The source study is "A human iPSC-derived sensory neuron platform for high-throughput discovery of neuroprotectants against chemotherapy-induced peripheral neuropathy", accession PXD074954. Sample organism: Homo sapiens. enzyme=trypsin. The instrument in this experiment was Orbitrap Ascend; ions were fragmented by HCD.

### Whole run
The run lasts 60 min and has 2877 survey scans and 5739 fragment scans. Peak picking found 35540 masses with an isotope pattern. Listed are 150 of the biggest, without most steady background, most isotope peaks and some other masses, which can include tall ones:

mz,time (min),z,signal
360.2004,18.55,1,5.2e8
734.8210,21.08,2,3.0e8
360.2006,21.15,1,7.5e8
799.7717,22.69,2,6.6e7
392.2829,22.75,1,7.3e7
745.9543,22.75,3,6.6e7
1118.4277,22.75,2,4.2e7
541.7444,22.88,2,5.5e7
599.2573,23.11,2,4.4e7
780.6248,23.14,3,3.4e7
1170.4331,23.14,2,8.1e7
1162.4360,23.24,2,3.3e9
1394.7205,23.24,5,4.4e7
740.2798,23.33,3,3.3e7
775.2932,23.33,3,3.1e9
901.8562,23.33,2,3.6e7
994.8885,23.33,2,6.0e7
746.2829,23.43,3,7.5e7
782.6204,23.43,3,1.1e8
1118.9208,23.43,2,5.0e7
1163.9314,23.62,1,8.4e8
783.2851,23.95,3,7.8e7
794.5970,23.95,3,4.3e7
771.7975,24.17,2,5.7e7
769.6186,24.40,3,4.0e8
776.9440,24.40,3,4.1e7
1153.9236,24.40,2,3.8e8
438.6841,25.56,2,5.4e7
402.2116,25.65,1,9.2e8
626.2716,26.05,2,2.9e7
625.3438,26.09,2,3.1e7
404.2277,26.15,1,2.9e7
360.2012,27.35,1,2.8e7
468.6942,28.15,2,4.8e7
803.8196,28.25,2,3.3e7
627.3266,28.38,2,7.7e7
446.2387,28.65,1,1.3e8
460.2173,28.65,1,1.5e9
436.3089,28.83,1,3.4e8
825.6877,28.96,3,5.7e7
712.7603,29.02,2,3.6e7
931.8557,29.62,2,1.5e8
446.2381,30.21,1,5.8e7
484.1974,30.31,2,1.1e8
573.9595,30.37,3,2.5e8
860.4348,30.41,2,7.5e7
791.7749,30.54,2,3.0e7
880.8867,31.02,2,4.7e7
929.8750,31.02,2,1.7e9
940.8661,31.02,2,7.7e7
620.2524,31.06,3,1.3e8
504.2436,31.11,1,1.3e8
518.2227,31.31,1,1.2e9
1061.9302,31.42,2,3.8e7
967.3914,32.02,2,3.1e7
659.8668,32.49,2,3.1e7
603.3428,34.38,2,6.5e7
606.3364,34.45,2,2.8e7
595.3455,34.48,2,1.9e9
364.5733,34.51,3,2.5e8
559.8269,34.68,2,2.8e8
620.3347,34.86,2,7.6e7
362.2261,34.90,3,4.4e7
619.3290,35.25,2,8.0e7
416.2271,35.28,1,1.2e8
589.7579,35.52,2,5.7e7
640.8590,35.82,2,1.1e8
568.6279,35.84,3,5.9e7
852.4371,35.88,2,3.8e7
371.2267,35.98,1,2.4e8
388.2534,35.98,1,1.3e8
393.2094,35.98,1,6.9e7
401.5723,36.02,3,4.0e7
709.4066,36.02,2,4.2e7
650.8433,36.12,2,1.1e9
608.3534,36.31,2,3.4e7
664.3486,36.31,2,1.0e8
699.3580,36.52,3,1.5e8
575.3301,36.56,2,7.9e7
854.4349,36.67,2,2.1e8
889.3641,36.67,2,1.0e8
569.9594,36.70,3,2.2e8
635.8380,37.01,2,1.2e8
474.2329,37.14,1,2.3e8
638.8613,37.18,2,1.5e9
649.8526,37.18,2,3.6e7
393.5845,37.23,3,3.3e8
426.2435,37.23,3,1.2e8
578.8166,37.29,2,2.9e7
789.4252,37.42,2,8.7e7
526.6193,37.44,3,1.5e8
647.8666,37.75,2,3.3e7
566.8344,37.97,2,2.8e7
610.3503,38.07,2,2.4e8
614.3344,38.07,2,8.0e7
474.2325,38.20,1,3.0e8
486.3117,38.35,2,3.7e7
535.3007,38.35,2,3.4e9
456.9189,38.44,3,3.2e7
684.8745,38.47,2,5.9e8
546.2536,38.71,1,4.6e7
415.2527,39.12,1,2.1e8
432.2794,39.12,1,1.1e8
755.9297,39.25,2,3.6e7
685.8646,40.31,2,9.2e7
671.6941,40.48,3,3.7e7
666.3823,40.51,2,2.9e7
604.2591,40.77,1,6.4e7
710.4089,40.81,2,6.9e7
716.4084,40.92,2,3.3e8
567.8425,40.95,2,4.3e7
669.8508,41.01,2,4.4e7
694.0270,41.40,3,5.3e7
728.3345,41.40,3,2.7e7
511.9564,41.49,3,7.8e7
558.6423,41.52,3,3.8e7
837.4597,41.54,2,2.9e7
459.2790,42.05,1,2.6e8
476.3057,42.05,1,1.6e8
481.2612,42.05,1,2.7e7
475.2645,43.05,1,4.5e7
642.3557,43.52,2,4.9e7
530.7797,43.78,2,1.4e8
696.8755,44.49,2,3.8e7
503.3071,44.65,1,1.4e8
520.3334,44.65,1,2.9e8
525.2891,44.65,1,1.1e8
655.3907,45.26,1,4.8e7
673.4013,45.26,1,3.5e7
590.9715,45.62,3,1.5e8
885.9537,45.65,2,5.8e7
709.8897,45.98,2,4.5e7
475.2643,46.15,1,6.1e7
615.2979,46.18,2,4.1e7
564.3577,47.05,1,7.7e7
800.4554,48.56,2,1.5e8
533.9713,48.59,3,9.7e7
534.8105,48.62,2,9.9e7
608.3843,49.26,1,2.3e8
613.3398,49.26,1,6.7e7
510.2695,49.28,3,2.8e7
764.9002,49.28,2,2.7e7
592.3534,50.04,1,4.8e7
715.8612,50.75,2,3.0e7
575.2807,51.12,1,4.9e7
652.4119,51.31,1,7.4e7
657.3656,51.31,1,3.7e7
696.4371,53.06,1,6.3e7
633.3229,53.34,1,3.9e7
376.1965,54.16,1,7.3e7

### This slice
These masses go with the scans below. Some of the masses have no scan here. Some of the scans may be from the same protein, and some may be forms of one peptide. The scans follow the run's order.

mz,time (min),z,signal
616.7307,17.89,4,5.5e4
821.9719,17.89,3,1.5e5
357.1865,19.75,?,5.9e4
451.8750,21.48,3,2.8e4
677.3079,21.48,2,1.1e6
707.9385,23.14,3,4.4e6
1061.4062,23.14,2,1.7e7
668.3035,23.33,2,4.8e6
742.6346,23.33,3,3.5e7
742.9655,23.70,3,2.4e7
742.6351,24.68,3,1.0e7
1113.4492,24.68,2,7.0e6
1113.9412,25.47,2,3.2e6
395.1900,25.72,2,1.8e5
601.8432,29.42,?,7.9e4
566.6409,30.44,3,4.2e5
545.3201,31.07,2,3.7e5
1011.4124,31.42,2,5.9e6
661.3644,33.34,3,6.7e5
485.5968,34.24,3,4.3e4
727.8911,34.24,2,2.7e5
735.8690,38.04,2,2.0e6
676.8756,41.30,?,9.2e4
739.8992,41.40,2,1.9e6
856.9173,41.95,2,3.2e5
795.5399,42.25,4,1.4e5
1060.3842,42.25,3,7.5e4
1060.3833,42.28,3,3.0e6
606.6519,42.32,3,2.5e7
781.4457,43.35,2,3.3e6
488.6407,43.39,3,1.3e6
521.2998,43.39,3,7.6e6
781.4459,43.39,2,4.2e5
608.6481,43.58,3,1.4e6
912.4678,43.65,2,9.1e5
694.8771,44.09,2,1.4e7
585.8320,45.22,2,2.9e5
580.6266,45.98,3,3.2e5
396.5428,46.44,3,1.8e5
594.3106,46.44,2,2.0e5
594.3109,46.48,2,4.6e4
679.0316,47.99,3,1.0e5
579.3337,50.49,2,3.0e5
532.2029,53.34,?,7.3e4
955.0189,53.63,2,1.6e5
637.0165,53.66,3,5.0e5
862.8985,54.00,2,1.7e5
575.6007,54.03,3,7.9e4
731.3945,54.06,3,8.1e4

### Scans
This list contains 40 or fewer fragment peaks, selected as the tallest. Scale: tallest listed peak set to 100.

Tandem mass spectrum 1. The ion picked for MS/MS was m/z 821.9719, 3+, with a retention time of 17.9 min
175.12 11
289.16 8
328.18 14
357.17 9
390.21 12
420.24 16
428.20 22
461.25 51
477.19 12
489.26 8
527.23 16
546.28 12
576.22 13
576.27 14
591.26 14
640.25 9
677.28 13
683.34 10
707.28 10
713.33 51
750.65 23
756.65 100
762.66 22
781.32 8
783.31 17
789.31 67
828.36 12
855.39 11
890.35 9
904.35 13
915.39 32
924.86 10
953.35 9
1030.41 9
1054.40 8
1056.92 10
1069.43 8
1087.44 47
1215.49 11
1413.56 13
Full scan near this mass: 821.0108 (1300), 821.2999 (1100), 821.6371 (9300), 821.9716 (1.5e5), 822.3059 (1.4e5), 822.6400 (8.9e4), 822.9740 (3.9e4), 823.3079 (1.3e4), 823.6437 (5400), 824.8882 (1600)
Best hit: [+304.2071]-DS[+79.9663]GHGDS[+79.9663]EQGDSDHDATNR
Probability correct: 99%
Next best: nothing close
From: Protocadherin-10 (PCDH10, Q9P2E7)
Assignments:
- 175.12: y1+
- 289.16: y2+
- 357.17: y6++
- 390.21: y3+
- 420.24: b1+
- 428.20: b6-H3PO4++
- 461.25: y4+
- 477.19: b6++
- 489.26: b2-H3PO4+
- 546.28: b3-H3PO4+
- 576.22: b8-H3PO4++
- 576.27: y5+
- 640.25: b9-H3PO4++
- 683.34: b4-H3PO4+
- 707.28: y13-H3PO4++
- 713.33: y6+
- 781.32: b4+
- 789.31: prec-H3PO4+++
- 828.36: y7+
- 855.39: b6-H3PO4+
- 890.35: y17-H3PO4++
- 915.39: y8+
- 953.35: b15-H3PO4++
- 1030.41: y9+
- 1069.43: y10-H2O+
- 1087.44: y10+
- 1215.49: y11+
- 1413.56: y13-H3PO4+

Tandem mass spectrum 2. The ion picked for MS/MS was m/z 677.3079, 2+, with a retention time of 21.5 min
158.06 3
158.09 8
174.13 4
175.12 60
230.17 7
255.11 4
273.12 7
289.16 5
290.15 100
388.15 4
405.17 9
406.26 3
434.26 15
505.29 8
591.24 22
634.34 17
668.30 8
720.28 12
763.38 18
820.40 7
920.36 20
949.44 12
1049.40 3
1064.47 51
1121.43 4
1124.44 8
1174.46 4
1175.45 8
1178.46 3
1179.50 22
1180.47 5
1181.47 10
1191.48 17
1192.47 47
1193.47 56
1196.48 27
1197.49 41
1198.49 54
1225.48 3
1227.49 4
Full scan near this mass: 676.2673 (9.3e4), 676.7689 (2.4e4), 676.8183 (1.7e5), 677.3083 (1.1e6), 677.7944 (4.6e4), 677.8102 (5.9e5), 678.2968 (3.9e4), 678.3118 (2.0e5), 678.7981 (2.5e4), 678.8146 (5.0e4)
Best hit: [+304.2071]-EAEEGEDDR
Probability correct: 99%
Next best: nothing close
From: Heterogeneous nuclear ribonucleoproteins C1/C2 (HNRNPC, P07910) (or a close relative)
Assignments:
- 158.09: y1-NH3+
- 175.12: y1+
- 273.12: y2-NH3+
- 290.15: y2+
- 388.15: y3-NH3+
- 405.17: y3+
- 406.26: a1+
- 434.26: b1+
- 505.29: b2+
- 591.24: y5+
- 634.34: b3+
- 668.30: prec-H2O++
- 720.28: y6+
- 763.38: b4+
- 820.40: b5+
- 920.36: y8+
- 949.44: b6+
- 1064.47: b7+
- 1179.50: b8+

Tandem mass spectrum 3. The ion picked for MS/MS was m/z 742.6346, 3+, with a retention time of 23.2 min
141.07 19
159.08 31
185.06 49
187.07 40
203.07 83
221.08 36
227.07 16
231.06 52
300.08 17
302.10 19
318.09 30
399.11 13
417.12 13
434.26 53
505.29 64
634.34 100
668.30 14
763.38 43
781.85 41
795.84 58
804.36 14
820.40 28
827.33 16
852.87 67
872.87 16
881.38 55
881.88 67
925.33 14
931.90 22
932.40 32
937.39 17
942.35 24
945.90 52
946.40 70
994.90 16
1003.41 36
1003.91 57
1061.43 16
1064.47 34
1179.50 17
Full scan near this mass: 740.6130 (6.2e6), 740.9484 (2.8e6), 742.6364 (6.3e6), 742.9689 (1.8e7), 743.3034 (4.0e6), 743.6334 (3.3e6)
Compared with scan 2, the neutral mass is about 872.28 Da heavier. Shared peaks include that scan's b1+, b2+, b3+, b4+, b5+, b7+ and b8+.
Best hit: [+304.2071]-EAEEGEDDRDS[-18.0106]ANGEDDS
Probability correct: 80%
Next best: [+304.2071]-EAEEGEDDRD[-18.0106]SANGEDDS, 5%
Same sequence; the site is what is uncertain.
From: Heterogeneous nuclear ribonucleoproteins C1/C2 (HNRNPC, P07910)
Assignments for the leading candidate:
- 141.07: S[-18.0106]A internal
- 159.08: EG-CO internal
- 185.06: DS[-18.0106] internal
- 187.07: EG internal
- 203.07: y2-H2O+
- 221.08: y2+
- 231.06: DD internal
- 302.10: GED internal
- 318.09: y3-H2O+
- 417.12: GEDD internal
- 434.26: b1+
- 505.29: b2+
- 634.34: b3+
- 668.30: b9++
- 763.38: b4+
- 795.84: b12++
- 820.40: b5+
- 852.87: b13++
- 872.87: b14-NH3++
- 881.38: b14++
- 881.88: b14++ isotope
- 937.39: b15-NH3++
- 945.90: b15++
- 946.40: b15++ isotope
- 994.90: b16-NH3++
- 1003.41: b16++
- 1003.91: b16++ isotope
- 1064.47: b7+
- 1179.50: b8+

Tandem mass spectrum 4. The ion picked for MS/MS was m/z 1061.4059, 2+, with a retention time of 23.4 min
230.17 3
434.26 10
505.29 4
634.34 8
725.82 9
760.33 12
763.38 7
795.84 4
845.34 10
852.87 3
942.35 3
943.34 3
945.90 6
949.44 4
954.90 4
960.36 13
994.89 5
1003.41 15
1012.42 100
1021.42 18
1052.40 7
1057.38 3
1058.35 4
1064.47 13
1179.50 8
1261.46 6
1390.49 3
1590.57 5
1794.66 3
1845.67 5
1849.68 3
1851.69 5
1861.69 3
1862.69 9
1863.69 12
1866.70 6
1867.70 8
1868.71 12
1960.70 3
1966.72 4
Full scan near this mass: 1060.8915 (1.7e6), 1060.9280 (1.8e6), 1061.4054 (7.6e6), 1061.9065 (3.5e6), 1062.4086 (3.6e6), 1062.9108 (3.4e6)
Compared with scan 2, this peptide measures about 768.20 Da heavier. The peaks in common include that scan's b1+, b2+, b3+, b4+, b6+, b7+ and b8+. Shifted by that mass: scan 2's y2+ to 1058.35 (y9+ here).
Best hit: [+304.2071]-EAEEGEDDRDS[+79.9663]ANGED
Probability correct: 99%
Next best: nothing close
From: Heterogeneous nuclear ribonucleoproteins C1/C2 (HNRNPC, P07910)
Assignments:
- 434.26: b1+
- 505.29: b2+
- 634.34: b3+
- 725.82: b10++
- 760.33: b11-H3PO4++
- 763.38: b4+
- 795.84: b12-H3PO4++
- 845.34: y8-H3PO4+
- 852.87: b13-H3PO4++
- 945.90: b15-H3PO4++
- 949.44: b6+
- 960.36: y9-H3PO4+
- 994.89: b15++
- 1012.42: prec-H3PO4++
- 1052.40: prec-H2O++
- 1058.35: y9+
- 1064.47: b7+
- 1179.50: b8+
- 1261.46: y12-H3PO4+
- 1390.49: y13-H3PO4+
- 1590.57: y15-H3PO4+

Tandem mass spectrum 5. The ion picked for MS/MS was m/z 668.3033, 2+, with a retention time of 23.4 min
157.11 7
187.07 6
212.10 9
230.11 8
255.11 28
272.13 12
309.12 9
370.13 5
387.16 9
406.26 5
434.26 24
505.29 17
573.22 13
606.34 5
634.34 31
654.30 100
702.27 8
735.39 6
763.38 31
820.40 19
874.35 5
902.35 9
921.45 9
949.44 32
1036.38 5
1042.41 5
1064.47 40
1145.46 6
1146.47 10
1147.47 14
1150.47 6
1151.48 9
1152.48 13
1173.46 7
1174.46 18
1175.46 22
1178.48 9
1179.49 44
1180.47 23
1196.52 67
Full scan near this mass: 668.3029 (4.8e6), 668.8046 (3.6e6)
Best hit: no reliable match

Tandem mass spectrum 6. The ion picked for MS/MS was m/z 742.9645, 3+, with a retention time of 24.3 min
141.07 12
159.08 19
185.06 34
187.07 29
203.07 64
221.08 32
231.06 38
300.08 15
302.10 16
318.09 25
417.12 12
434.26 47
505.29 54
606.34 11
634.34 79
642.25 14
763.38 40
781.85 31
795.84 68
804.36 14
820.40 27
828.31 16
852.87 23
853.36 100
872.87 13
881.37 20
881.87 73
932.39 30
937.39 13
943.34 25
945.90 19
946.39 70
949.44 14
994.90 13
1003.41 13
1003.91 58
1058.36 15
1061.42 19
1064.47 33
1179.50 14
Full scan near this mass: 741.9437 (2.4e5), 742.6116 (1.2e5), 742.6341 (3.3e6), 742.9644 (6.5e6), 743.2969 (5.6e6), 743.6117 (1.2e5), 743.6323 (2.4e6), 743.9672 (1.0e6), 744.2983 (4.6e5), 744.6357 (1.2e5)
Relative to scan 2, this peptide measures about 873.27 Da heavier. Shared peaks include that scan's b1+, b2+, b3+, b4+, b5+, b6+, b7+ and b8+.
Best hit: [+304.2071]-EAEEGEDDRDSAN[-17.0265]GEDDS
Probability correct: 70%
Next best: nothing close
From: Heterogeneous nuclear ribonucleoproteins C1/C2 (HNRNPC, P07910), if the peptide is right
Assignments:
- 141.07: SA-H2O internal
- 159.08: SA internal
- 187.07: EG internal
- 203.07: y2-H2O+
- 221.08: y2+
- 231.06: DD internal
- 302.10: GED internal
- 318.09: y3-H2O+
- 417.12: GEDD internal
- 434.26: b1+
- 505.29: b2+
- 606.34: a3+
- 634.34: b3+
- 763.38: b4+
- 795.84: b12-H2O++
- 820.40: b5+
- 853.36: b13++
- 872.87: b14-H2O++
- 881.87: b14++
- 937.39: b15-H2O++
- 946.39: b15++
- 949.44: b6+
- 994.90: b16-H2O++
- 1003.91: b16++
- 1061.42: b17++
- 1064.47: b7+
- 1179.50: b8+

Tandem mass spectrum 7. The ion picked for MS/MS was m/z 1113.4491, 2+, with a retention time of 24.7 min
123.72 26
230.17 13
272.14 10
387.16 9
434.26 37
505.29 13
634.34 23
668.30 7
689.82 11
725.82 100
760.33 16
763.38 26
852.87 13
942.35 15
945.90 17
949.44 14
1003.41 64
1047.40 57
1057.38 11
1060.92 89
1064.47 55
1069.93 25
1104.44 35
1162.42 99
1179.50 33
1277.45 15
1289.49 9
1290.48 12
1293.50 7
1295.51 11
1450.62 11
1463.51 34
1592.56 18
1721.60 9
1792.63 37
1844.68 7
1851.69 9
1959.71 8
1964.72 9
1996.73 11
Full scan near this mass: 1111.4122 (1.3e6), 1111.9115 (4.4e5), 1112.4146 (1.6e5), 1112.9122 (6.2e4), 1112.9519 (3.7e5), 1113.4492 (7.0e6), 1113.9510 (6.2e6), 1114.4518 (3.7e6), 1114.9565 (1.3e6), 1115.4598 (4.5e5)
Relative to scan 2, the neutral mass is about 872.28 Da heavier. Recurring here: scan 2's b1+, b2+, b3+, b4+, b6+, b7+ and b8+. Moved by the same mass: scan 2's y1+ to 1047.40 (y10+ here), y2+ to 1162.42 (y11+ here), y3+ to 1277.45 (y12+ here), y5+ to 1463.51 (y14+ here), y6+ to 1592.56 (y15+ here).
Best hit: [+304.2071]-EAEEGEDDRDS[-18.0106]ANGEDDS
Probability correct: 90%
Next best: nothing close
From: Heterogeneous nuclear ribonucleoproteins C1/C2 (HNRNPC, P07910)
Assignments:
- 272.14: DR internal
- 387.16: DDR internal
- 434.26: b1+
- 505.29: b2+
- 634.34: b3+
- 668.30: b9++
- 725.82: b10++
- 760.33: b11++
- 763.38: b4+
- 852.87: b13++
- 945.90: b15++
- 949.44: b6+
- 1003.41: b16++
- 1047.40: y10+
- 1060.92: b17++
- 1064.47: b7+
- 1104.44: prec-H2O++
- 1162.42: y11+
- 1179.50: b8+
- 1277.45: y12+
- 1450.62: b10+
- 1463.51: y14+
- 1592.56: y15+
- 1721.60: y16+
- 1792.63: y17+

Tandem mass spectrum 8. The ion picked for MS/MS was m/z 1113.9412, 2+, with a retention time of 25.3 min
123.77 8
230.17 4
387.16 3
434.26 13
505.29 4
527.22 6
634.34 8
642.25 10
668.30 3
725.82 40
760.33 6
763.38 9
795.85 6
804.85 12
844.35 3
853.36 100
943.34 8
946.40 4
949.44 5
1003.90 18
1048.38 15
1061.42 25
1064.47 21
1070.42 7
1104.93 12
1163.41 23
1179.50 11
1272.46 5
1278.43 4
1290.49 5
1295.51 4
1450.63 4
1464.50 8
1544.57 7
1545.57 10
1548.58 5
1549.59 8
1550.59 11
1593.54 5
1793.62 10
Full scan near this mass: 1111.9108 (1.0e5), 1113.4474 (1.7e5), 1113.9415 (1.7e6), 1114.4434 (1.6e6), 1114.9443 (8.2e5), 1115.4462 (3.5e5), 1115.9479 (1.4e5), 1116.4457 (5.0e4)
Relative to scan 7, the neutral mass is about 0.98 Da heavier. Shared peaks include scan 7's b3+, b4+, b6+, b7+, b8+, b9++, b10+ and b10++. Moved by the same mass, divided by the ion's charge: scan 7's b13++ to 853.36, b15++ to 946.40, b16++ to 1003.90, b17++ to 1061.42, y10+ to 1048.38.
Best hit: [+304.2071]-EAEEGEDDRDSAN[-17.0265]GEDDS
Probability correct: 75%
Next best: nothing close
From: Heterogeneous nuclear ribonucleoproteins C1/C2 (HNRNPC, P07910), if the peptide is right
Assignments:
- 387.16: DDR internal
- 434.26: b1+
- 505.29: b2+
- 634.34: b3+
- 668.30: b9++
- 725.82: b10++
- 760.33: b11-H2O++
- 763.38: b4+
- 795.85: b12-H2O++
- 804.85: b12++
- 844.35: b13-H2O++
- 853.36: b13++
- 946.40: b15++
- 949.44: b6+
- 1003.90: b16++
- 1048.38: y10+
- 1061.42: b17++
- 1064.47: b7+
- 1104.93: prec-H2O++
- 1163.41: y11+
- 1179.50: b8+
- 1278.43: y12+
- 1450.63: b10+
- 1464.50: y14+
- 1593.54: y15+
- 1793.62: y17+

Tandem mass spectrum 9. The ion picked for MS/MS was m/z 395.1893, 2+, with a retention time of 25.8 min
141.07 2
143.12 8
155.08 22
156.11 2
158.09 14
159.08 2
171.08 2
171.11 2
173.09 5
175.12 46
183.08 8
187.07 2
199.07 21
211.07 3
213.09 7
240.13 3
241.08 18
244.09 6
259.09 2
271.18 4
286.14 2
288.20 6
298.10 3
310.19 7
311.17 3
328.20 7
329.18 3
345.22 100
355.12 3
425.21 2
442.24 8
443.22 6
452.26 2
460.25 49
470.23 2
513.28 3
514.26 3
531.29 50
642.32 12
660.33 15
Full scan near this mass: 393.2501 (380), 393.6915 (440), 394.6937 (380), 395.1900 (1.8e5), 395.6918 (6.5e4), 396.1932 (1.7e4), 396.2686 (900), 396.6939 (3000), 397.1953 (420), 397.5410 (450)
Best hit: [+42.0106]-SEADGLR
Probability correct: 98%
Next best: nothing close
From: Adipocyte plasma membrane-associated protein (APMAP, Q9HDC9)
Assignments:
- 143.12: GL-CO internal
- 158.09: y1-NH3+
- 159.08: AD-CO internal
- 171.11: GL internal
- 175.12: y1+
- 187.07: AD internal
- 241.08: b2-H2O+
- 244.09: ADG internal
- 259.09: b2+
- 271.18: y2-NH3+
- 286.14: DGL internal
- 288.20: y2+
- 328.20: y3-NH3+
- 345.22: y3+
- 442.24: y4-H2O+
- 443.22: y4-NH3+
- 460.25: y4+
- 513.28: y5-H2O+
- 514.26: y5-NH3+
- 531.29: y5+
- 642.32: y6-H2O+
- 660.33: y6+

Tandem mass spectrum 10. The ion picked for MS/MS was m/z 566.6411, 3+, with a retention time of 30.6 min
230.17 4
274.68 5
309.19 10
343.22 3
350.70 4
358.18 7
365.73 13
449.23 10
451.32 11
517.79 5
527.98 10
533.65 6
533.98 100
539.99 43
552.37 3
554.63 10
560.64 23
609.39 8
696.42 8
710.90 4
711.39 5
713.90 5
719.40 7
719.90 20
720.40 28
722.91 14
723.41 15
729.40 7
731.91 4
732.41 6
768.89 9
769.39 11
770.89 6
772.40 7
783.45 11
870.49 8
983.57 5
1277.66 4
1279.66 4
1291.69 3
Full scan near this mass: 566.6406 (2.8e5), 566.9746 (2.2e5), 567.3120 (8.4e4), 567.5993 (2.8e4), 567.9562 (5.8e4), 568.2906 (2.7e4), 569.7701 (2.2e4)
Best hit: [+304.2071]-SRS[+79.9663]LSSSGTK[+304.2071]
Probability correct: 85%
Next best: [+304.2071]-S[+79.9663]RSLSSSGTK[+304.2071], 10%
Same sequence; the site is what is uncertain.
From: Eukaryotic translation initiation factor 2-alpha kinase 3 (EIF2AK3, Q9NZJ5)
Assignments for the leading candidate:
- 274.68: b2++
- 309.19: b3-H3PO4++
- 358.18: b3++
- 365.73: b4-H3PO4++
- 449.23: b5-H2O++
- 451.32: y1+
- 533.98: prec-H3PO4+++
- 552.37: y2+
- 560.64: prec-H2O+++
- 609.39: y3+
- 696.42: y4+
- 783.45: y5+
- 870.49: y6+
- 983.57: y7+

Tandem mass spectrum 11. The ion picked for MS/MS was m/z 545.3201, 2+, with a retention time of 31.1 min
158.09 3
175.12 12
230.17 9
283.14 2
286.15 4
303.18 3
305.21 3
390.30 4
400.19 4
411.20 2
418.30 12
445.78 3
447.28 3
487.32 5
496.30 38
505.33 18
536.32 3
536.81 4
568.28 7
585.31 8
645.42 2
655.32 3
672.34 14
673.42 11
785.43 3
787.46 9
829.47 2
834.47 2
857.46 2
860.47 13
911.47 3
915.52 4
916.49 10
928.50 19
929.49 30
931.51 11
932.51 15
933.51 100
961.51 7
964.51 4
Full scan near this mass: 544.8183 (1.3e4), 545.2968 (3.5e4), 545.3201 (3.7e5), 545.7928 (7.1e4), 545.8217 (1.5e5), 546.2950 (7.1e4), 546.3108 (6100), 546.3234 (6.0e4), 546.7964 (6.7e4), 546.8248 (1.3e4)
Best hit: [+304.2071]-LSPANQR
Probability correct: 85%
Next best: nothing close
From: Transcription intermediary factor 1-beta (TRIM28, Q13263)
Assignments:
- 158.09: y1-NH3+
- 175.12: y1+
- 283.14: PAN internal
- 286.15: y2-NH3+
- 303.18: y2+
- 305.21: cleaved tag
- 390.30: a1+
- 400.19: y3-NH3+
- 411.20: PANQ internal
- 418.30: b1+
- 487.32: b2-H2O+
- 505.33: b2+
- 536.32: prec-H2O++
- 536.81: prec-NH3++
- 568.28: y5-NH3+
- 585.31: y5+
- 645.42: a4+
- 655.32: y6-NH3+
- 672.34: y6+
- 673.42: b4+
- 787.46: b5+
- 915.52: b6+

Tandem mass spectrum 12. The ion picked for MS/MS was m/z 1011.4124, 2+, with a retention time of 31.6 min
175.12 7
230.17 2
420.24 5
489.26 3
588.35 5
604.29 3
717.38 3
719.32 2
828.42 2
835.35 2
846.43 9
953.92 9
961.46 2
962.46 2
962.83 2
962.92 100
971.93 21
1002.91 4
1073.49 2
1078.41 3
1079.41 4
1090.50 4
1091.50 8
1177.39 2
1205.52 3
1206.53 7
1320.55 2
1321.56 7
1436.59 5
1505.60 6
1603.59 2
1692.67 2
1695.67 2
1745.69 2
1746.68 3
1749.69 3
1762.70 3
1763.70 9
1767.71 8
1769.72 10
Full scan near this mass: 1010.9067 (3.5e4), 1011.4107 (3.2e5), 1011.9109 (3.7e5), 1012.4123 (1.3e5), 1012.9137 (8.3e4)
Best hit: [+304.2071]-DS[+79.9663]DDDEDEETAIQR
Probability correct: 99%
Next best: nothing close
From: Abscission/NoCut checkpoint regulator (ZFYVE19, Q96K21)
Assignments:
- 175.12: y1+
- 420.24: b1+
- 489.26: b2-H3PO4+
- 588.35: y5+
- 604.29: b3-H3PO4+
- 717.38: y6+
- 719.32: b4-H3PO4+
- 828.42: y7-H2O+
- 846.43: y7+
- 961.46: y8+
- 962.46: y8+ isotope
- 1078.41: b7-H3PO4+
- 1090.50: y9+
- 1205.52: y10+
- 1320.55: y11+

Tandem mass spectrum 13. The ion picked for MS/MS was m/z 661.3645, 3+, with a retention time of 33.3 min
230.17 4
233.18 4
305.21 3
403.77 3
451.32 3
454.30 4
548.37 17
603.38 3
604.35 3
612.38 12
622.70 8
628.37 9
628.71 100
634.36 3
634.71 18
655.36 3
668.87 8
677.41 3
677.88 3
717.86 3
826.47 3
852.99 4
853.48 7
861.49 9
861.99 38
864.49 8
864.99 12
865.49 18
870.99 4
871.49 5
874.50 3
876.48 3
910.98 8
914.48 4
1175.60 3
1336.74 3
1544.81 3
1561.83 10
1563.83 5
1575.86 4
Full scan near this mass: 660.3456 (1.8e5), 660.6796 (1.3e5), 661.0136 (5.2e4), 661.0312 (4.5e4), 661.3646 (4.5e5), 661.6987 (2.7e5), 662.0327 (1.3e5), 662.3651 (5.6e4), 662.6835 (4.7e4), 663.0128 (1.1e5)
Best hit: [+304.2071]-TK[+304.2071]S[+79.9663]NGEEPK[+304.2071]
Probability correct: 80%
Next best: [+304.2071]-T[+79.9663]K[+304.2071]SNGEEPK[+304.2071], 20%
Same sequence; the site is what is uncertain.
From: Excitatory amino acid transporter 1 (SLC1A3, P43003)
Assignments for the leading candidate:
- 305.21: cleaved tag
- 451.32: y1+
- 454.30: b3-H3PO4++
- 548.37: y2+
- 604.35: b6-H3PO4++
- 628.71: prec-H3PO4+++
- 655.36: prec-H2O+++
- 668.87: b7-H3PO4++
- 677.41: y3+
- 717.86: b7++
- 1336.74: b7-H3PO4+

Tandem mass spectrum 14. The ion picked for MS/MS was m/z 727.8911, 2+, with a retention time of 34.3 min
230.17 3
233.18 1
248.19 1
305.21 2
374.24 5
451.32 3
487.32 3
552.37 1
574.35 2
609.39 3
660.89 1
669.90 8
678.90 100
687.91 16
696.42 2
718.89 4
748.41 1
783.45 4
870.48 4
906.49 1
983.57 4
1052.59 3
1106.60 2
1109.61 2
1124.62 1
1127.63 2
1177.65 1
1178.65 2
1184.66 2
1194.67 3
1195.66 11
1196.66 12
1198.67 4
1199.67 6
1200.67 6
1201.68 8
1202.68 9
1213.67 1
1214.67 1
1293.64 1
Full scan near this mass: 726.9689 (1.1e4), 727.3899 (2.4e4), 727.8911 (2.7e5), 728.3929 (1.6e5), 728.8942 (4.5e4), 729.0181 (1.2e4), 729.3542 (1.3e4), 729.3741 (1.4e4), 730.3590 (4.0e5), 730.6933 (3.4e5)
Against scan 10, the neutral mass is about 243.13 Da lighter. Shared peaks include that scan's y1+, y2+, y3+, y4+, y5+, y6+ and y7+.
Best hit: [+304.2071]-S[+79.9663]LSSSGTK[+304.2071]
Probability correct: 99%
Next best: nothing close
From: Eukaryotic translation initiation factor 2-alpha kinase 3 (EIF2AK3, Q9NZJ5)
Assignments:
- 305.21: cleaved tag
- 451.32: y1+
- 487.32: b2-H3PO4+
- 552.37: y2+
- 574.35: b3-H3PO4+
- 609.39: y3+
- 678.90: prec-H3PO4++
- 696.42: y4+
- 718.89: prec-H2O++
- 748.41: b5-H3PO4+
- 783.45: y5+
- 870.48: y6+
- 906.49: b7-H3PO4+
- 983.57: y7+

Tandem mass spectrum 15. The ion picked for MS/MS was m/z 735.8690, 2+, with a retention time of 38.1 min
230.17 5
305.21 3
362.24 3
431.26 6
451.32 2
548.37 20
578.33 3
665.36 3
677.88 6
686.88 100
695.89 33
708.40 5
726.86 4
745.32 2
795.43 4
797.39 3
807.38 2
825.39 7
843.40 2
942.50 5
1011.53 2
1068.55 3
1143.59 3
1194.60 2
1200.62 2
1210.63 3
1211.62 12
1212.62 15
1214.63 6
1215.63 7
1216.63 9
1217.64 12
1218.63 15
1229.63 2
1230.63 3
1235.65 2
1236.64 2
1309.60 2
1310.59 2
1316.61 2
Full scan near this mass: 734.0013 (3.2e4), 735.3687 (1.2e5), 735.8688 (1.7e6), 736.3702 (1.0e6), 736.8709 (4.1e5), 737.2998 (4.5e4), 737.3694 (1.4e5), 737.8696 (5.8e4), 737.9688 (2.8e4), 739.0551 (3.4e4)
Best hit: [+304.2071]-GS[+79.9663]FSC[+57.0215]PK[+304.2071]
Probability correct: 99%
Next best: nothing close
From: KICSTOR complex protein SZT2 (SZT2, Q5T011)
Assignments:
- 305.21: cleaved tag
- 362.24: b1+
- 431.26: b2-H3PO4+
- 451.32: y1+
- 548.37: y2+
- 578.33: b3-H3PO4+
- 665.36: b4-H3PO4+
- 686.88: prec-H3PO4++
- 708.40: y3+
- 726.86: prec-H2O++
- 745.32: b4-H2O+
- 795.43: y4+
- 825.39: b5-H3PO4+
- 942.50: y5+
- 1011.53: y6-H3PO4+

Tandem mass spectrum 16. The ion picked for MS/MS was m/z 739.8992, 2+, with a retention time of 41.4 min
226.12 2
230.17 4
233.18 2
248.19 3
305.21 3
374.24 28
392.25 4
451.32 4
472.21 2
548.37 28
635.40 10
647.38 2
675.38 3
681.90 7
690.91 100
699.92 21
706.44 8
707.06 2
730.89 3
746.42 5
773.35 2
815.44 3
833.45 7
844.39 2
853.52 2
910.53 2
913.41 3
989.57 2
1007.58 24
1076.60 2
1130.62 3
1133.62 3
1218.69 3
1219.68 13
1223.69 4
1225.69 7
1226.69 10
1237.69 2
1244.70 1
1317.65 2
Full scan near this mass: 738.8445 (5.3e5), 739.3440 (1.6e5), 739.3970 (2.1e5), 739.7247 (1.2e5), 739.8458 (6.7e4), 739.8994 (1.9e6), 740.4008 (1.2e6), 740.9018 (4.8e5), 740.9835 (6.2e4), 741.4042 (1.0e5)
Best hit: [+304.2071]-S[+79.9663]PGFASPK[+304.2071]
Probability correct: 99%
Next best: nothing close
From: Nuclear pore complex protein Nup153 (NUP153, P49790)
Assignments:
- 305.21: cleaved tag
- 451.32: y1+
- 472.21: b1+
- 548.37: y2+
- 635.40: y3+
- 675.38: b4-H3PO4+
- 690.91: prec-H3PO4++
- 706.44: y4+
- 730.89: prec-H2O++
- 746.42: b5-H3PO4+
- 773.35: b4+
- 833.45: b6-H3PO4+
- 844.39: b5+
- 853.52: y5+
- 910.53: y6+
- 913.41: b6-H2O+
- 989.57: y7-H2O+
- 1007.58: y7+

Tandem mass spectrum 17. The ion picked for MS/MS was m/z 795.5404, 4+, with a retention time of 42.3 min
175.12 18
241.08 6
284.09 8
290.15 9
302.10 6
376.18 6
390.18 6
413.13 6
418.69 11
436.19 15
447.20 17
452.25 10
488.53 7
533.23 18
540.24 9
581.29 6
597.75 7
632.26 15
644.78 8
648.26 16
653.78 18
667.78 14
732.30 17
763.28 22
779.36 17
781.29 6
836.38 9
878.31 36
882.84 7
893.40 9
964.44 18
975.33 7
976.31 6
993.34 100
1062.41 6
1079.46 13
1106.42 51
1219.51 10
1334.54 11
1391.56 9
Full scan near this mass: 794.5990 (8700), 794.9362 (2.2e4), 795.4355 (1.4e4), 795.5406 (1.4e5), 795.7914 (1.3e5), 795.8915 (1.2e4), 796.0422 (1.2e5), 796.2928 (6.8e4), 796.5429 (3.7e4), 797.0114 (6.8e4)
Best hit: [+304.2071]-M[+15.9949]ES[+79.9663]EGGADDS[+79.9663]AEEGDLLDDDDNEDR
Probability correct: 99%
Next best: nothing close
From: Heterogeneous nuclear ribonucleoproteins C1/C2 (HNRNPC, P07910)
Assignments:
- 175.12: y1+
- 290.15: y2+
- 302.10: ADD internal
- 452.25: b1+
- 533.23: y4+
- 581.29: b2+
- 648.26: y5+
- 763.28: y6+
- 779.36: b4-H3PO4+
- 836.38: b5-H3PO4+
- 878.31: y7+
- 893.40: b6-H3PO4+
- 964.44: b7-H3PO4+
- 975.33: y8-H2O+
- 976.31: y8-NH3+
- 993.34: y8+
- 1062.41: b7+
- 1079.46: b8-H3PO4+
- 1106.42: y9+
- 1219.51: y10+
- 1334.54: y11+
- 1391.56: y12+

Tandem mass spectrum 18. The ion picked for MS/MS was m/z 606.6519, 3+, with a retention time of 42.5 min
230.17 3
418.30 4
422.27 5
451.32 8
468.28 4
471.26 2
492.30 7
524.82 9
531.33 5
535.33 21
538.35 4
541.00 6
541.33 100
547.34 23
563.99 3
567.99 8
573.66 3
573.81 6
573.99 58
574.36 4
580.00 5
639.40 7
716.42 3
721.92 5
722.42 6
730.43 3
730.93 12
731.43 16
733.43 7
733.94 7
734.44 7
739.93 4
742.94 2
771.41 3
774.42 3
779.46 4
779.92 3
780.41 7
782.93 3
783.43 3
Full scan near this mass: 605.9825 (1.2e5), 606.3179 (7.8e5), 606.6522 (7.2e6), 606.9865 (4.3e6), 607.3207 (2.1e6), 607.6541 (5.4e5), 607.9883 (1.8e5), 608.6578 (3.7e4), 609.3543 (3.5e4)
Best hit: [+304.2071]-LSS[+79.9663]LRAS[+79.9663]TSK[+304.2071]
Probability correct: 70%
Next best: [+304.2071]-LS[+79.9663]SLRAS[+79.9663]TSK[+304.2071], 25%
Same sequence; the site is what is uncertain.
From: Small ribosomal subunit protein eS6 (RPS6, P62753)
Assignments for the leading candidate:
- 418.30: b1+
- 422.27: b5-H3PO4++
- 451.32: y1+
- 468.28: y6-H3PO4++
- 471.26: b5++
- 524.82: y7-H3PO4++
- 538.35: y2+
- 573.81: y7++
- 573.99: prec-H3PO4+++
- 574.36: b3-H3PO4+
- 639.40: y3+
- 779.46: y5-H3PO4+

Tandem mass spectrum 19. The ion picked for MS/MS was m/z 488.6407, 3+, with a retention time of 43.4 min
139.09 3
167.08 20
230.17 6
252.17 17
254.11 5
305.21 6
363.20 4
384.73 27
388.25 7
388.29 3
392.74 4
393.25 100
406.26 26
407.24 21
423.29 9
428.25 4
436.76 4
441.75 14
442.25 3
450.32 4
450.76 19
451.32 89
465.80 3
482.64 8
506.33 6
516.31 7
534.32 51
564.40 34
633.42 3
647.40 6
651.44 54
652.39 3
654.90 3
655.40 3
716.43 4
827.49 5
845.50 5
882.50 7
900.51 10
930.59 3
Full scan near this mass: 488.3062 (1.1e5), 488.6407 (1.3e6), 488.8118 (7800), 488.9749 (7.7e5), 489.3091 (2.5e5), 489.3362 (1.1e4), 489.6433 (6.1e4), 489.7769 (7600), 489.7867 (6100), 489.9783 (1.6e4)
Best hit: [+304.2071]-TQLS[-18.0106]PSIK[+304.2071]
Probability correct: 85%
Next best: nothing close
From: Biorientation of chromosomes in cell division protein 1-like 1 (BOD1L1, Q8NFC6)
Assignments:
- 139.09: S[-18.0106]P-CO internal
- 167.08: S[-18.0106]P internal
- 254.11: S[-18.0106]PS internal
- 305.21: cleaved tag
- 406.26: b1+
- 451.32: y1+
- 465.80: y6++
- 482.64: prec-H2O+++
- 506.33: a2+
- 516.31: b2-H2O+
- 534.32: b2+
- 564.40: y2+
- 633.42: y3-H2O+
- 647.40: b3+
- 651.44: y3+
- 716.43: b4+
- 882.50: b6-H2O+
- 900.51: b6+
- 930.59: y6+

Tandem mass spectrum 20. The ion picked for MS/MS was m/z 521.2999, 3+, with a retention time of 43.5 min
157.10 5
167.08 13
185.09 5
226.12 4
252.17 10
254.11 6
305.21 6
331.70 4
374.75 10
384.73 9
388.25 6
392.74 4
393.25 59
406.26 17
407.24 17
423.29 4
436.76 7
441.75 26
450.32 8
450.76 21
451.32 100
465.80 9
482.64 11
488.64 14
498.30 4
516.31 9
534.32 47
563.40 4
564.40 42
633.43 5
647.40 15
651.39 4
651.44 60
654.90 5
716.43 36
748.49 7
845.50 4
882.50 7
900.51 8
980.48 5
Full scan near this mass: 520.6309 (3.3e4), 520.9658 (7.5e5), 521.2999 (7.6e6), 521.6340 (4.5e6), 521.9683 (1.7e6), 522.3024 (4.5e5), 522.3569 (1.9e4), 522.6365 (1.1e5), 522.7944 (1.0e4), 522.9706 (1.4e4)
Compared with scan 19, the neutral mass is about 97.98 Da heavier. Recurring here: scan 19's b1+, b2+, b3+, y1+, y2+ and y3+.
Best hit: [+304.2071]-TQLS[+79.9663]PSIK[+304.2071]
Probability correct: 99%
Next best: nothing close
From: Biorientation of chromosomes in cell division protein 1-like 1 (BOD1L1, Q8NFC6)
Assignments:
- 157.10: PS-CO internal
- 167.08: PS-H2O internal
- 185.09: PS internal
- 305.21: cleaved tag
- 374.75: y4++
- 406.26: b1+
- 451.32: y1+
- 465.80: y6-H3PO4++
- 488.64: prec-H3PO4+++
- 516.31: b2-H2O+
- 534.32: b2+
- 564.40: y2+
- 633.43: y3-H2O+
- 647.40: b3+
- 651.44: y3+
- 716.43: b4-H3PO4+
- 748.49: y4+
- 900.51: b6-H3PO4+
- 980.48: b6-H2O+

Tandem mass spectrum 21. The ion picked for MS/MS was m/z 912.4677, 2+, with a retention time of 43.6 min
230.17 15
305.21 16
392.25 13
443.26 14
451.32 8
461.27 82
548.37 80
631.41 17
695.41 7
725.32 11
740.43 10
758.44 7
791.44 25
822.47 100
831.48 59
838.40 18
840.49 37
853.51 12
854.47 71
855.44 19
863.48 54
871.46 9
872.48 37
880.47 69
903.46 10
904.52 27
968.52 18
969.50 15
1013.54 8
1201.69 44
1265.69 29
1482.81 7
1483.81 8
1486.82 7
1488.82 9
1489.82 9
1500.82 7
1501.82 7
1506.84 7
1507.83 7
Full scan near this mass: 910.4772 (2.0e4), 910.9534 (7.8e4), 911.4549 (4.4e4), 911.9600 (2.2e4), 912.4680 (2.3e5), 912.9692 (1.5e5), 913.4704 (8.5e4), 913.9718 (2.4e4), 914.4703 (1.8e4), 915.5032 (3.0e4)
Best hit: [+304.2071]-SS[+79.9663]PSIIC[+57.0215]M[+15.9949]PK[+304.2071]
Probability correct: 99%
Next best: nothing close
From: CCR4-NOT transcription complex subunit 2 (CNOT2, Q9NZN8)
Assignments:
- 305.21: cleaved tag
- 392.25: b1+
- 451.32: y1+
- 461.27: b2-H3PO4+
- 548.37: y2+
- 631.41: y3-CH4SO+
- 695.41: y3+
- 725.32: b4-H2O+
- 758.44: b5-H3PO4+
- 791.44: y4-CH4SO+
- 838.40: b5-H2O+
- 855.44: y4+
- 863.48: prec-H3PO4++
- 880.47: prec-CH4SO++
- 903.46: prec-H2O++
- 904.52: y5-CH4SO+
- 968.52: y5+
- 969.50: b6+
- 1201.69: y8-CH4SO+
- 1265.69: y8+

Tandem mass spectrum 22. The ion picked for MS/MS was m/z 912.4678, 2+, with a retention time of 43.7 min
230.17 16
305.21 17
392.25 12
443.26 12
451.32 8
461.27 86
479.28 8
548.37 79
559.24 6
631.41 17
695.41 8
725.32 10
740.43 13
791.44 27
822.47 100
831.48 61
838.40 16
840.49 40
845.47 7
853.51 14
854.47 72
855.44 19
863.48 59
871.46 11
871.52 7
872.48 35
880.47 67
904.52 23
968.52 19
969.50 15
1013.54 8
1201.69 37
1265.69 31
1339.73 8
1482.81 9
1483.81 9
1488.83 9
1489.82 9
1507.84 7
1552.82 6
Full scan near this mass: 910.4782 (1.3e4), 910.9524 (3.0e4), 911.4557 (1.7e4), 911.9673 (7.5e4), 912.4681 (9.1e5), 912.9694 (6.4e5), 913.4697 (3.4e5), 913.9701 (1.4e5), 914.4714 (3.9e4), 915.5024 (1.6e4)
The same precursor as scan 21 and at about the same time. Shared peaks include that scan's b1+, b6+, y1+, y2+, y3+, y4+, y5+ and y8+.
Best hit: [+304.2071]-SS[+79.9663]PSIIC[+57.0215]M[+15.9949]PK[+304.2071]
Probability correct: 99%
Next best: nothing close
From: CCR4-NOT transcription complex subunit 2 (CNOT2, Q9NZN8)
Assignments:
- 305.21: cleaved tag
- 392.25: b1+
- 451.32: y1+
- 461.27: b2-H3PO4+
- 548.37: y2+
- 559.24: b2+
- 631.41: y3-CH4SO+
- 695.41: y3+
- 725.32: b4-H2O+
- 791.44: y4-CH4SO+
- 838.40: b5-H2O+
- 855.44: y4+
- 863.48: prec-H3PO4++
- 871.52: b6-H3PO4+
- 880.47: prec-CH4SO++
- 904.52: y5-CH4SO+
- 968.52: y5+
- 969.50: b6+
- 1201.69: y8-CH4SO+
- 1265.69: y8+

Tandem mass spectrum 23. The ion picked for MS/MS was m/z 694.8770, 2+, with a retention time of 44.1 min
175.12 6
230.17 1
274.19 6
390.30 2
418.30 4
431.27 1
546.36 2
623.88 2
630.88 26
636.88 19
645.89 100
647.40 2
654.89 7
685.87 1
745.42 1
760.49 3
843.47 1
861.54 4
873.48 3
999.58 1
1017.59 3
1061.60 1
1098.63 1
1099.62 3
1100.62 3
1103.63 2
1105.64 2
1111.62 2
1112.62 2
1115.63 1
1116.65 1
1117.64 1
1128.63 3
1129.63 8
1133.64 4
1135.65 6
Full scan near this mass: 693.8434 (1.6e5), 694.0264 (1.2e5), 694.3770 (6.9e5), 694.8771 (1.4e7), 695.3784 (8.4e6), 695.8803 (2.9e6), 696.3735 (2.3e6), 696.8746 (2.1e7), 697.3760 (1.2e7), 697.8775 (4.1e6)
Best hit: [+304.2071]-IQTLTSS[+79.9663]VR
Probability correct: 65%
Next best: [+304.2071]-IQTLTS[+79.9663]SVR, 35%
Same sequence; the site is what is uncertain.
From: NADPH--cytochrome P450 reductase (POR, P16435)
Assignments for the leading candidate:
- 175.12: y1+
- 274.19: y2+
- 390.30: a1+
- 418.30: b1+
- 546.36: b2+
- 645.89: prec-H3PO4++
- 647.40: b3+
- 685.87: prec-H2O++
- 745.42: y7-H3PO4+
- 760.49: b4+
- 861.54: b5+
- 873.48: y8-H3PO4+
- 1017.59: b7-H3PO4+
- 1116.65: b8-H3PO4+

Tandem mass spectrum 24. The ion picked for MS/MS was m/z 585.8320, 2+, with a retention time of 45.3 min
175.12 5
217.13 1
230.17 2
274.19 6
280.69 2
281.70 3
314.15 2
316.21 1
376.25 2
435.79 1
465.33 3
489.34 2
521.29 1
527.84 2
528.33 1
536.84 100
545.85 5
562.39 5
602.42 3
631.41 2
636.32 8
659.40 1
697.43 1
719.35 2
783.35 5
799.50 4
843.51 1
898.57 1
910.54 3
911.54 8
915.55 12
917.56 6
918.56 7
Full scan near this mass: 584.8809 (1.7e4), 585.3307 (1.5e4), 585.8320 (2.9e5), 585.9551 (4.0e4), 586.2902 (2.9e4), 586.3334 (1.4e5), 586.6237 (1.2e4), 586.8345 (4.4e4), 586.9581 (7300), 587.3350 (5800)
Best hit: [+304.2071]-ALLQS[+79.9663]VR
Probability correct: 55%
Next best: nothing close
From: G protein-regulated inducer of neurite outgrowth 1 (GPRIN1, Q7Z2K8), if the peptide is right
Assignments:
- 175.12: y1+
- 274.19: y2+
- 376.25: b1+
- 489.34: b2+
- 536.84: prec-H3PO4++
- 602.42: b3+
- 697.43: y6-H3PO4+
- 799.50: b5-H3PO4+
- 898.57: b6-H3PO4+

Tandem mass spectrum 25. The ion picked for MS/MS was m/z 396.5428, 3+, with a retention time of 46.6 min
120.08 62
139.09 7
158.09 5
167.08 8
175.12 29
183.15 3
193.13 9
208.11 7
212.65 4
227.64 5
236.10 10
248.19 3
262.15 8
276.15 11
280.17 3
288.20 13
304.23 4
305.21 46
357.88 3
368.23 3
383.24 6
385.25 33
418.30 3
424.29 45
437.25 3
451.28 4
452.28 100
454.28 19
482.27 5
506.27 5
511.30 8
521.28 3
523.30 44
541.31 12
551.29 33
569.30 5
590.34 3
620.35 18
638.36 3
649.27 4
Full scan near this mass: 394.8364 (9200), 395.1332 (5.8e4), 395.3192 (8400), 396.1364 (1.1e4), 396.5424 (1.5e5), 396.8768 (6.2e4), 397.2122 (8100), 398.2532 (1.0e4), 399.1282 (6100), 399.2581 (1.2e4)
Best hit: [+304.2071]-FPSS[+79.9663]PLR
Probability correct: 98%
Next best: nothing close
From: Retinoblastoma-associated protein (RB1, P06400)
Assignments:
- 120.08: imm F
- 158.09: y1-NH3+
- 175.12: y1+
- 193.13: y3++
- 227.64: y4-H3PO4++
- 288.20: y2+
- 305.21: cleaved tag
- 368.23: y3-NH3+
- 385.25: y3+
- 424.29: a1+
- 452.28: b1+
- 454.28: y4-H3PO4+
- 541.31: y5-H3PO4+
- 638.36: y6-H3PO4+

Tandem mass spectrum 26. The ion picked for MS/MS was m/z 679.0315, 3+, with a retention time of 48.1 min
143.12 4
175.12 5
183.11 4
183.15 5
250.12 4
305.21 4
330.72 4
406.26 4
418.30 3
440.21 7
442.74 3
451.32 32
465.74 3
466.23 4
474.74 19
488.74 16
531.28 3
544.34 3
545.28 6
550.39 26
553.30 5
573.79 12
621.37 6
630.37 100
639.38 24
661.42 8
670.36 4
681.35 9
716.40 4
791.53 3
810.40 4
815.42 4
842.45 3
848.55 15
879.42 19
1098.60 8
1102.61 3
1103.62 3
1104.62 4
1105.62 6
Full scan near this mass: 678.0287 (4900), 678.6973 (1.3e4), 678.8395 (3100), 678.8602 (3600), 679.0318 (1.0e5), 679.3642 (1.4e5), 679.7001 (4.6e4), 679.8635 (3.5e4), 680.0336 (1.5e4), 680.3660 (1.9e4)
Best hit: [+304.2071]-TM[+15.9949]QES[+79.9663]PLGLQVK[+304.2071]
Probability correct: 99%
Next best: nothing close
From: Myeloid zinc finger 1 (MZF1, P28698)
Assignments:
- 305.21: cleaved tag
- 406.26: b1+
- 451.32: y1+
- 550.39: y2+
- 553.30: b2+
- 661.42: y3-NH3+
- 681.35: b3+
- 791.53: y4+
- 810.40: b4+
- 815.42: y11++
- 848.55: y5+
- 879.42: b5-H3PO4+

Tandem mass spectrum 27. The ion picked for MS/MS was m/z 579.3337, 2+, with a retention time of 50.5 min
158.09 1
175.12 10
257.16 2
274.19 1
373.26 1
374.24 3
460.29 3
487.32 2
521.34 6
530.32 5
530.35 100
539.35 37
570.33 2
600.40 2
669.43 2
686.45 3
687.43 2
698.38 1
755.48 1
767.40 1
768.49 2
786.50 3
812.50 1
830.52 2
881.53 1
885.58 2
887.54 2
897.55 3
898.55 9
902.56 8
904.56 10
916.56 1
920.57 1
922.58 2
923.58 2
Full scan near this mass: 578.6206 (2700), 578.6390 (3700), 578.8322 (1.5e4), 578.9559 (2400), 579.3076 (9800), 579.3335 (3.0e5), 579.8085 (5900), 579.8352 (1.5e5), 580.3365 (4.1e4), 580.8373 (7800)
Best hit: [+304.2071]-S[+79.9663]LISVVR
Probability correct: 99%
Next best: nothing close
From: Interferon gamma receptor 1 (IFNGR1, P15260)
Assignments:
- 158.09: y1-NH3+
- 175.12: y1+
- 257.16: y2-NH3+
- 274.19: y2+
- 373.26: y3+
- 460.29: y4+
- 487.32: b2-H3PO4+
- 530.35: prec-H3PO4++
- 570.33: prec-H2O++
- 600.40: b3-H3PO4+
- 669.43: y6-NH3+
- 686.45: y6+
- 687.43: b4-H3PO4+
- 698.38: b3+
- 767.40: b4-H2O+
- 786.50: b5-H3PO4+
- 885.58: b6-H3PO4+

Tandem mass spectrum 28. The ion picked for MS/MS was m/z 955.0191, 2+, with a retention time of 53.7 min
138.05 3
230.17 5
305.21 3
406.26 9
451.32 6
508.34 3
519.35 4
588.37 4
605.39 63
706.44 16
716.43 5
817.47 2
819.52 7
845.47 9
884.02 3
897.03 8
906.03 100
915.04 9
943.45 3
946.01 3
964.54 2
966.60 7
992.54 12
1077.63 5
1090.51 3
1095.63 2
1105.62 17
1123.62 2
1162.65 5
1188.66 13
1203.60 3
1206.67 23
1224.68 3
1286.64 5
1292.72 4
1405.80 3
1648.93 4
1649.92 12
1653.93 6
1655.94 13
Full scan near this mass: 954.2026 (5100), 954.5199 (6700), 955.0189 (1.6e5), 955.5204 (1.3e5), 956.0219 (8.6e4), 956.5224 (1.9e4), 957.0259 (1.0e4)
Best hit: [+304.2071]-TIS[+79.9663]QEFLTPGK[+304.2071]
Probability correct: 99%
Next best: nothing close
From: Nexilin (NEXN, Q0ZGT2)
Assignments:
- 305.21: cleaved tag
- 406.26: b1+
- 451.32: y1+
- 508.34: y2+
- 519.35: b2+
- 588.37: b3-H3PO4+
- 605.39: y3+
- 706.44: y4+
- 716.43: b4-H3PO4+
- 819.52: y5+
- 845.47: b5-H3PO4+
- 906.03: prec-H3PO4++
- 943.45: b5+
- 946.01: prec-H2O++
- 966.60: y6+
- 992.54: b6-H3PO4+
- 1077.63: y7-H2O+
- 1090.51: b6+
- 1095.63: y7+
- 1105.62: b7-H3PO4+
- 1203.60: b7+
- 1206.67: b8-H3PO4+
- 1286.64: b8-H2O+
- 1292.72: y9-H3PO4+
- 1405.80: y10-H3PO4+

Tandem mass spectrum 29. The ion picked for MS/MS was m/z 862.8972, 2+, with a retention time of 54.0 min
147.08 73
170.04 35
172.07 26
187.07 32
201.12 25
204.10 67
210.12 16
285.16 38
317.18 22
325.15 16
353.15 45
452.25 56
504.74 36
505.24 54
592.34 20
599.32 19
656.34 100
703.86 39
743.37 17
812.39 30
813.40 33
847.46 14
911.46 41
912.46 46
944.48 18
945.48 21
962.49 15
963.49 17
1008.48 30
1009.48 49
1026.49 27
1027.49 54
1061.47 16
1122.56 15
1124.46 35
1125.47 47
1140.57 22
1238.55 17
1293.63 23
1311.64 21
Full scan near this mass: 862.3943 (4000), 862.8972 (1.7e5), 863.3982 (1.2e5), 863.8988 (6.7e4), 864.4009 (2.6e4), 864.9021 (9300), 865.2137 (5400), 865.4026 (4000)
Best hit: [+304.2071]-M[+15.9949]FGSS[+79.9663]VDLGNLGQ
Probability correct: 95%
Next best: nothing close
From: cAMP-dependent protein kinase type II-alpha regulatory subunit (PRKAR2A, P13861)
Assignments:
- 147.08: y1+
- 187.07: y2-NH3+
- 204.10: y2+
- 285.16: LGN internal
- 317.18: y3+
- 452.25: b1+
- 592.34: b3-CH4SO+
- 599.32: b2+
- 656.34: b3+
- 743.37: b4+
- 812.39: b5-H3PO4+
- 911.46: b6-H3PO4+
- 912.46: b6-H3PO4+ isotope
- 1026.49: b7-H3PO4+
- 1124.46: b7+
- 1125.47: b7+ isotope

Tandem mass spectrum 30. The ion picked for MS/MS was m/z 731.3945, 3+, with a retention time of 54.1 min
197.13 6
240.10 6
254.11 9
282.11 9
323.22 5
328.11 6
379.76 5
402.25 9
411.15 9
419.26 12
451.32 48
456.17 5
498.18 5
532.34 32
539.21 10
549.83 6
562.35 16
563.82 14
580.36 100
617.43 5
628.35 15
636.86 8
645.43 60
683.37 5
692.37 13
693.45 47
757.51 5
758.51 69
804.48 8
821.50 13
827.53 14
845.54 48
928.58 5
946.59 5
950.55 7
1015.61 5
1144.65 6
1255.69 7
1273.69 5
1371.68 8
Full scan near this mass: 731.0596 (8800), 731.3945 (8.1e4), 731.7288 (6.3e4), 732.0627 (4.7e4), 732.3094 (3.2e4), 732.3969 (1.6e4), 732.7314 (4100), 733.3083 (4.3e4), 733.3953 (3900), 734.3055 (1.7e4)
Best hit: [+304.2071]-NLLLSTS[+79.9663]EEQIEK[+304.2071]
Probability correct: 95%
Next best: nothing close
From: Interferon alpha/beta receptor 1 (IFNAR1, P17181)
Assignments:
- 402.25: y4-H2O++
- 419.26: b1+
- 451.32: y1+
- 532.34: b2+
- 562.35: y2-H2O+
- 580.36: y2+
- 617.43: a3+
- 645.43: b3+
- 693.45: y3+
- 758.51: b4+
- 804.48: y4-NH3+
- 821.50: y4+
- 827.53: b5-H2O+
- 845.54: b5+
- 928.58: b6-H2O+
- 946.59: b6+
- 950.55: y5+
- 1015.61: b7-H3PO4+
- 1144.65: b8-H3PO4+
- 1273.69: b9-H3PO4+
- 1371.68: b9+

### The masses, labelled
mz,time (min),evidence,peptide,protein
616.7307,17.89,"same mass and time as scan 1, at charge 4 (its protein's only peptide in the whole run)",[+304.2071]-DS[+79.9663]GHGDS[+79.9663]EQGDSDHDATNR,PCDH10 (rests on one peptide)
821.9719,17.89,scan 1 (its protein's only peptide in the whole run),[+304.2071]-DS[+79.9663]GHGDS[+79.9663]EQGDSDHDATNR,PCDH10 (rests on one peptide)
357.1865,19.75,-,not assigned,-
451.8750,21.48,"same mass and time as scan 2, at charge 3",[+304.2071]-EAEEGEDDR,HNRNPC (or a close relative)
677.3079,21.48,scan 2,[+304.2071]-EAEEGEDDR,HNRNPC (or a close relative)
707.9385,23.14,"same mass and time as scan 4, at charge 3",[+304.2071]-EAEEGEDDRDS[+79.9663]ANGED,HNRNPC
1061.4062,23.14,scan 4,[+304.2071]-EAEEGEDDRDS[+79.9663]ANGED,HNRNPC
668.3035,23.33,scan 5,not assigned,-
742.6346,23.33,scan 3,[+304.2071]-EAEEGEDDRDS[-18.0106]ANGEDDS (site uncertain),HNRNPC
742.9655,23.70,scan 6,[+304.2071]-EAEEGEDDRDSAN[-17.0265]GEDDS (uncertain),"HNRNPC, if the peptide is right"
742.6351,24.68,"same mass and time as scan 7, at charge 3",[+304.2071]-EAEEGEDDRDS[-18.0106]ANGEDDS,HNRNPC
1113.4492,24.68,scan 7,[+304.2071]-EAEEGEDDRDS[-18.0106]ANGEDDS,HNRNPC
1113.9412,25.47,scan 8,[+304.2071]-EAEEGEDDRDSAN[-17.0265]GEDDS (uncertain),"HNRNPC, if the peptide is right"
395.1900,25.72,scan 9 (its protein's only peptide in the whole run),[+42.0106]-SEADGLR,APMAP (rests on one peptide)
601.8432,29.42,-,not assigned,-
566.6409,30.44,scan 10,[+304.2071]-SRS[+79.9663]LSSSGTK[+304.2071] (site uncertain),EIF2AK3
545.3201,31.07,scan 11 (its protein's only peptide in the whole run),[+304.2071]-LSPANQR,TRIM28 (rests on one peptide)
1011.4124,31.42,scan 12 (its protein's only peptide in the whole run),[+304.2071]-DS[+79.9663]DDDEDEETAIQR,ZFYVE19 (rests on one peptide)
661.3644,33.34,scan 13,[+304.2071]-TK[+304.2071]S[+79.9663]NGEEPK[+304.2071] (site uncertain),SLC1A3
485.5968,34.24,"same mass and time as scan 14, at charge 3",[+304.2071]-S[+79.9663]LSSSGTK[+304.2071],EIF2AK3
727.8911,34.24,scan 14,[+304.2071]-S[+79.9663]LSSSGTK[+304.2071],EIF2AK3
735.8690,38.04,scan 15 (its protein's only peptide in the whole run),[+304.2071]-GS[+79.9663]FSC[+57.0215]PK[+304.2071],SZT2 (rests on one peptide)
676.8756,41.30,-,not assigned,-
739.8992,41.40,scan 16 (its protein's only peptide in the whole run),[+304.2071]-S[+79.9663]PGFASPK[+304.2071],NUP153 (rests on one peptide)
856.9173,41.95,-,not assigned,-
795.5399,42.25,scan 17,[+304.2071]-M[+15.9949]ES[+79.9663]EGGADDS[+79.9663]AEEGDLLDDDDNEDR,HNRNPC
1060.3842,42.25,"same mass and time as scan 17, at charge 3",[+304.2071]-M[+15.9949]ES[+79.9663]EGGADDS[+79.9663]AEEGDLLDDDDNEDR,HNRNPC
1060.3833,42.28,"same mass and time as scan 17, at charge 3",[+304.2071]-M[+15.9949]ES[+79.9663]EGGADDS[+79.9663]AEEGDLLDDDDNEDR,HNRNPC
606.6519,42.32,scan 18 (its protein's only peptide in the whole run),[+304.2071]-LSS[+79.9663]LRAS[+79.9663]TSK[+304.2071] (site uncertain),RPS6 (rests on one peptide)
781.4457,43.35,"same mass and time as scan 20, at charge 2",[+304.2071]-TQLS[+79.9663]PSIK[+304.2071],BOD1L1
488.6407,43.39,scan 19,[+304.2071]-TQLS[-18.0106]PSIK[+304.2071],BOD1L1
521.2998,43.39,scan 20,[+304.2071]-TQLS[+79.9663]PSIK[+304.2071],BOD1L1
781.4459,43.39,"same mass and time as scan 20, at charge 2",[+304.2071]-TQLS[+79.9663]PSIK[+304.2071],BOD1L1
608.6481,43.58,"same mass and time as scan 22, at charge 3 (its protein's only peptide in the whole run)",[+304.2071]-SS[+79.9663]PSIIC[+57.0215]M[+15.9949]PK[+304.2071],CNOT2 (rests on one peptide)
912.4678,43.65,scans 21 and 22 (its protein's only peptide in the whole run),[+304.2071]-SS[+79.9663]PSIIC[+57.0215]M[+15.9949]PK[+304.2071],CNOT2 (rests on one peptide)
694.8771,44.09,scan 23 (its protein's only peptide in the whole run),[+304.2071]-IQTLTSS[+79.9663]VR (site uncertain),POR (rests on one peptide)
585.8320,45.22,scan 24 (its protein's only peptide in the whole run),[+304.2071]-ALLQS[+79.9663]VR (uncertain),"GPRIN1, if the peptide is right (rests on one peptide)"
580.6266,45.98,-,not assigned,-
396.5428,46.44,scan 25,[+304.2071]-FPSS[+79.9663]PLR,RB1
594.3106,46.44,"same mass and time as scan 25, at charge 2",[+304.2071]-FPSS[+79.9663]PLR,RB1
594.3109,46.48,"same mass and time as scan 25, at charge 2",[+304.2071]-FPSS[+79.9663]PLR,RB1
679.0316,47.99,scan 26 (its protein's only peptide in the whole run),[+304.2071]-TM[+15.9949]QES[+79.9663]PLGLQVK[+304.2071],MZF1 (rests on one peptide)
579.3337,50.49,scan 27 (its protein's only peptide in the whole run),[+304.2071]-S[+79.9663]LISVVR,IFNGR1 (rests on one peptide)
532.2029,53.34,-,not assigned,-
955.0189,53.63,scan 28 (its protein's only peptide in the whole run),[+304.2071]-TIS[+79.9663]QEFLTPGK[+304.2071],NEXN (rests on one peptide)
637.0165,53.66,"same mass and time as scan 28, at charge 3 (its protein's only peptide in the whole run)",[+304.2071]-TIS[+79.9663]QEFLTPGK[+304.2071],NEXN (rests on one peptide)
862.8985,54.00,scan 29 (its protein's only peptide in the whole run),[+304.2071]-M[+15.9949]FGSS[+79.9663]VDLGNLGQ,PRKAR2A (rests on one peptide)
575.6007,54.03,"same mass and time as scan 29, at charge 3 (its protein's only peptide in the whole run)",[+304.2071]-M[+15.9949]FGSS[+79.9663]VDLGNLGQ,PRKAR2A (rests on one peptide)
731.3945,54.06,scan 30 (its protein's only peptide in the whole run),[+304.2071]-NLLLSTS[+79.9663]EEQIEK[+304.2071],IFNAR1 (rests on one peptide)

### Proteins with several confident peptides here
- Scans 2, 3, 4, 7 and 17: 4 peptides of Heterogeneous nuclear ribonucleoproteins C1/C2 (HNRNPC, P07910). These scans cover residues 251-275 and 289-306 of its 306 residues. 1 of the peptides could also come from a close relative. Scans 6 and 8 may belong here too.
- Scans 10 and 14: 2 peptides of Eukaryotic translation initiation factor 2-alpha kinase 3 (EIF2AK3, Q9NZJ5). These scans cover residues 1092-1101 of its 1116 residues.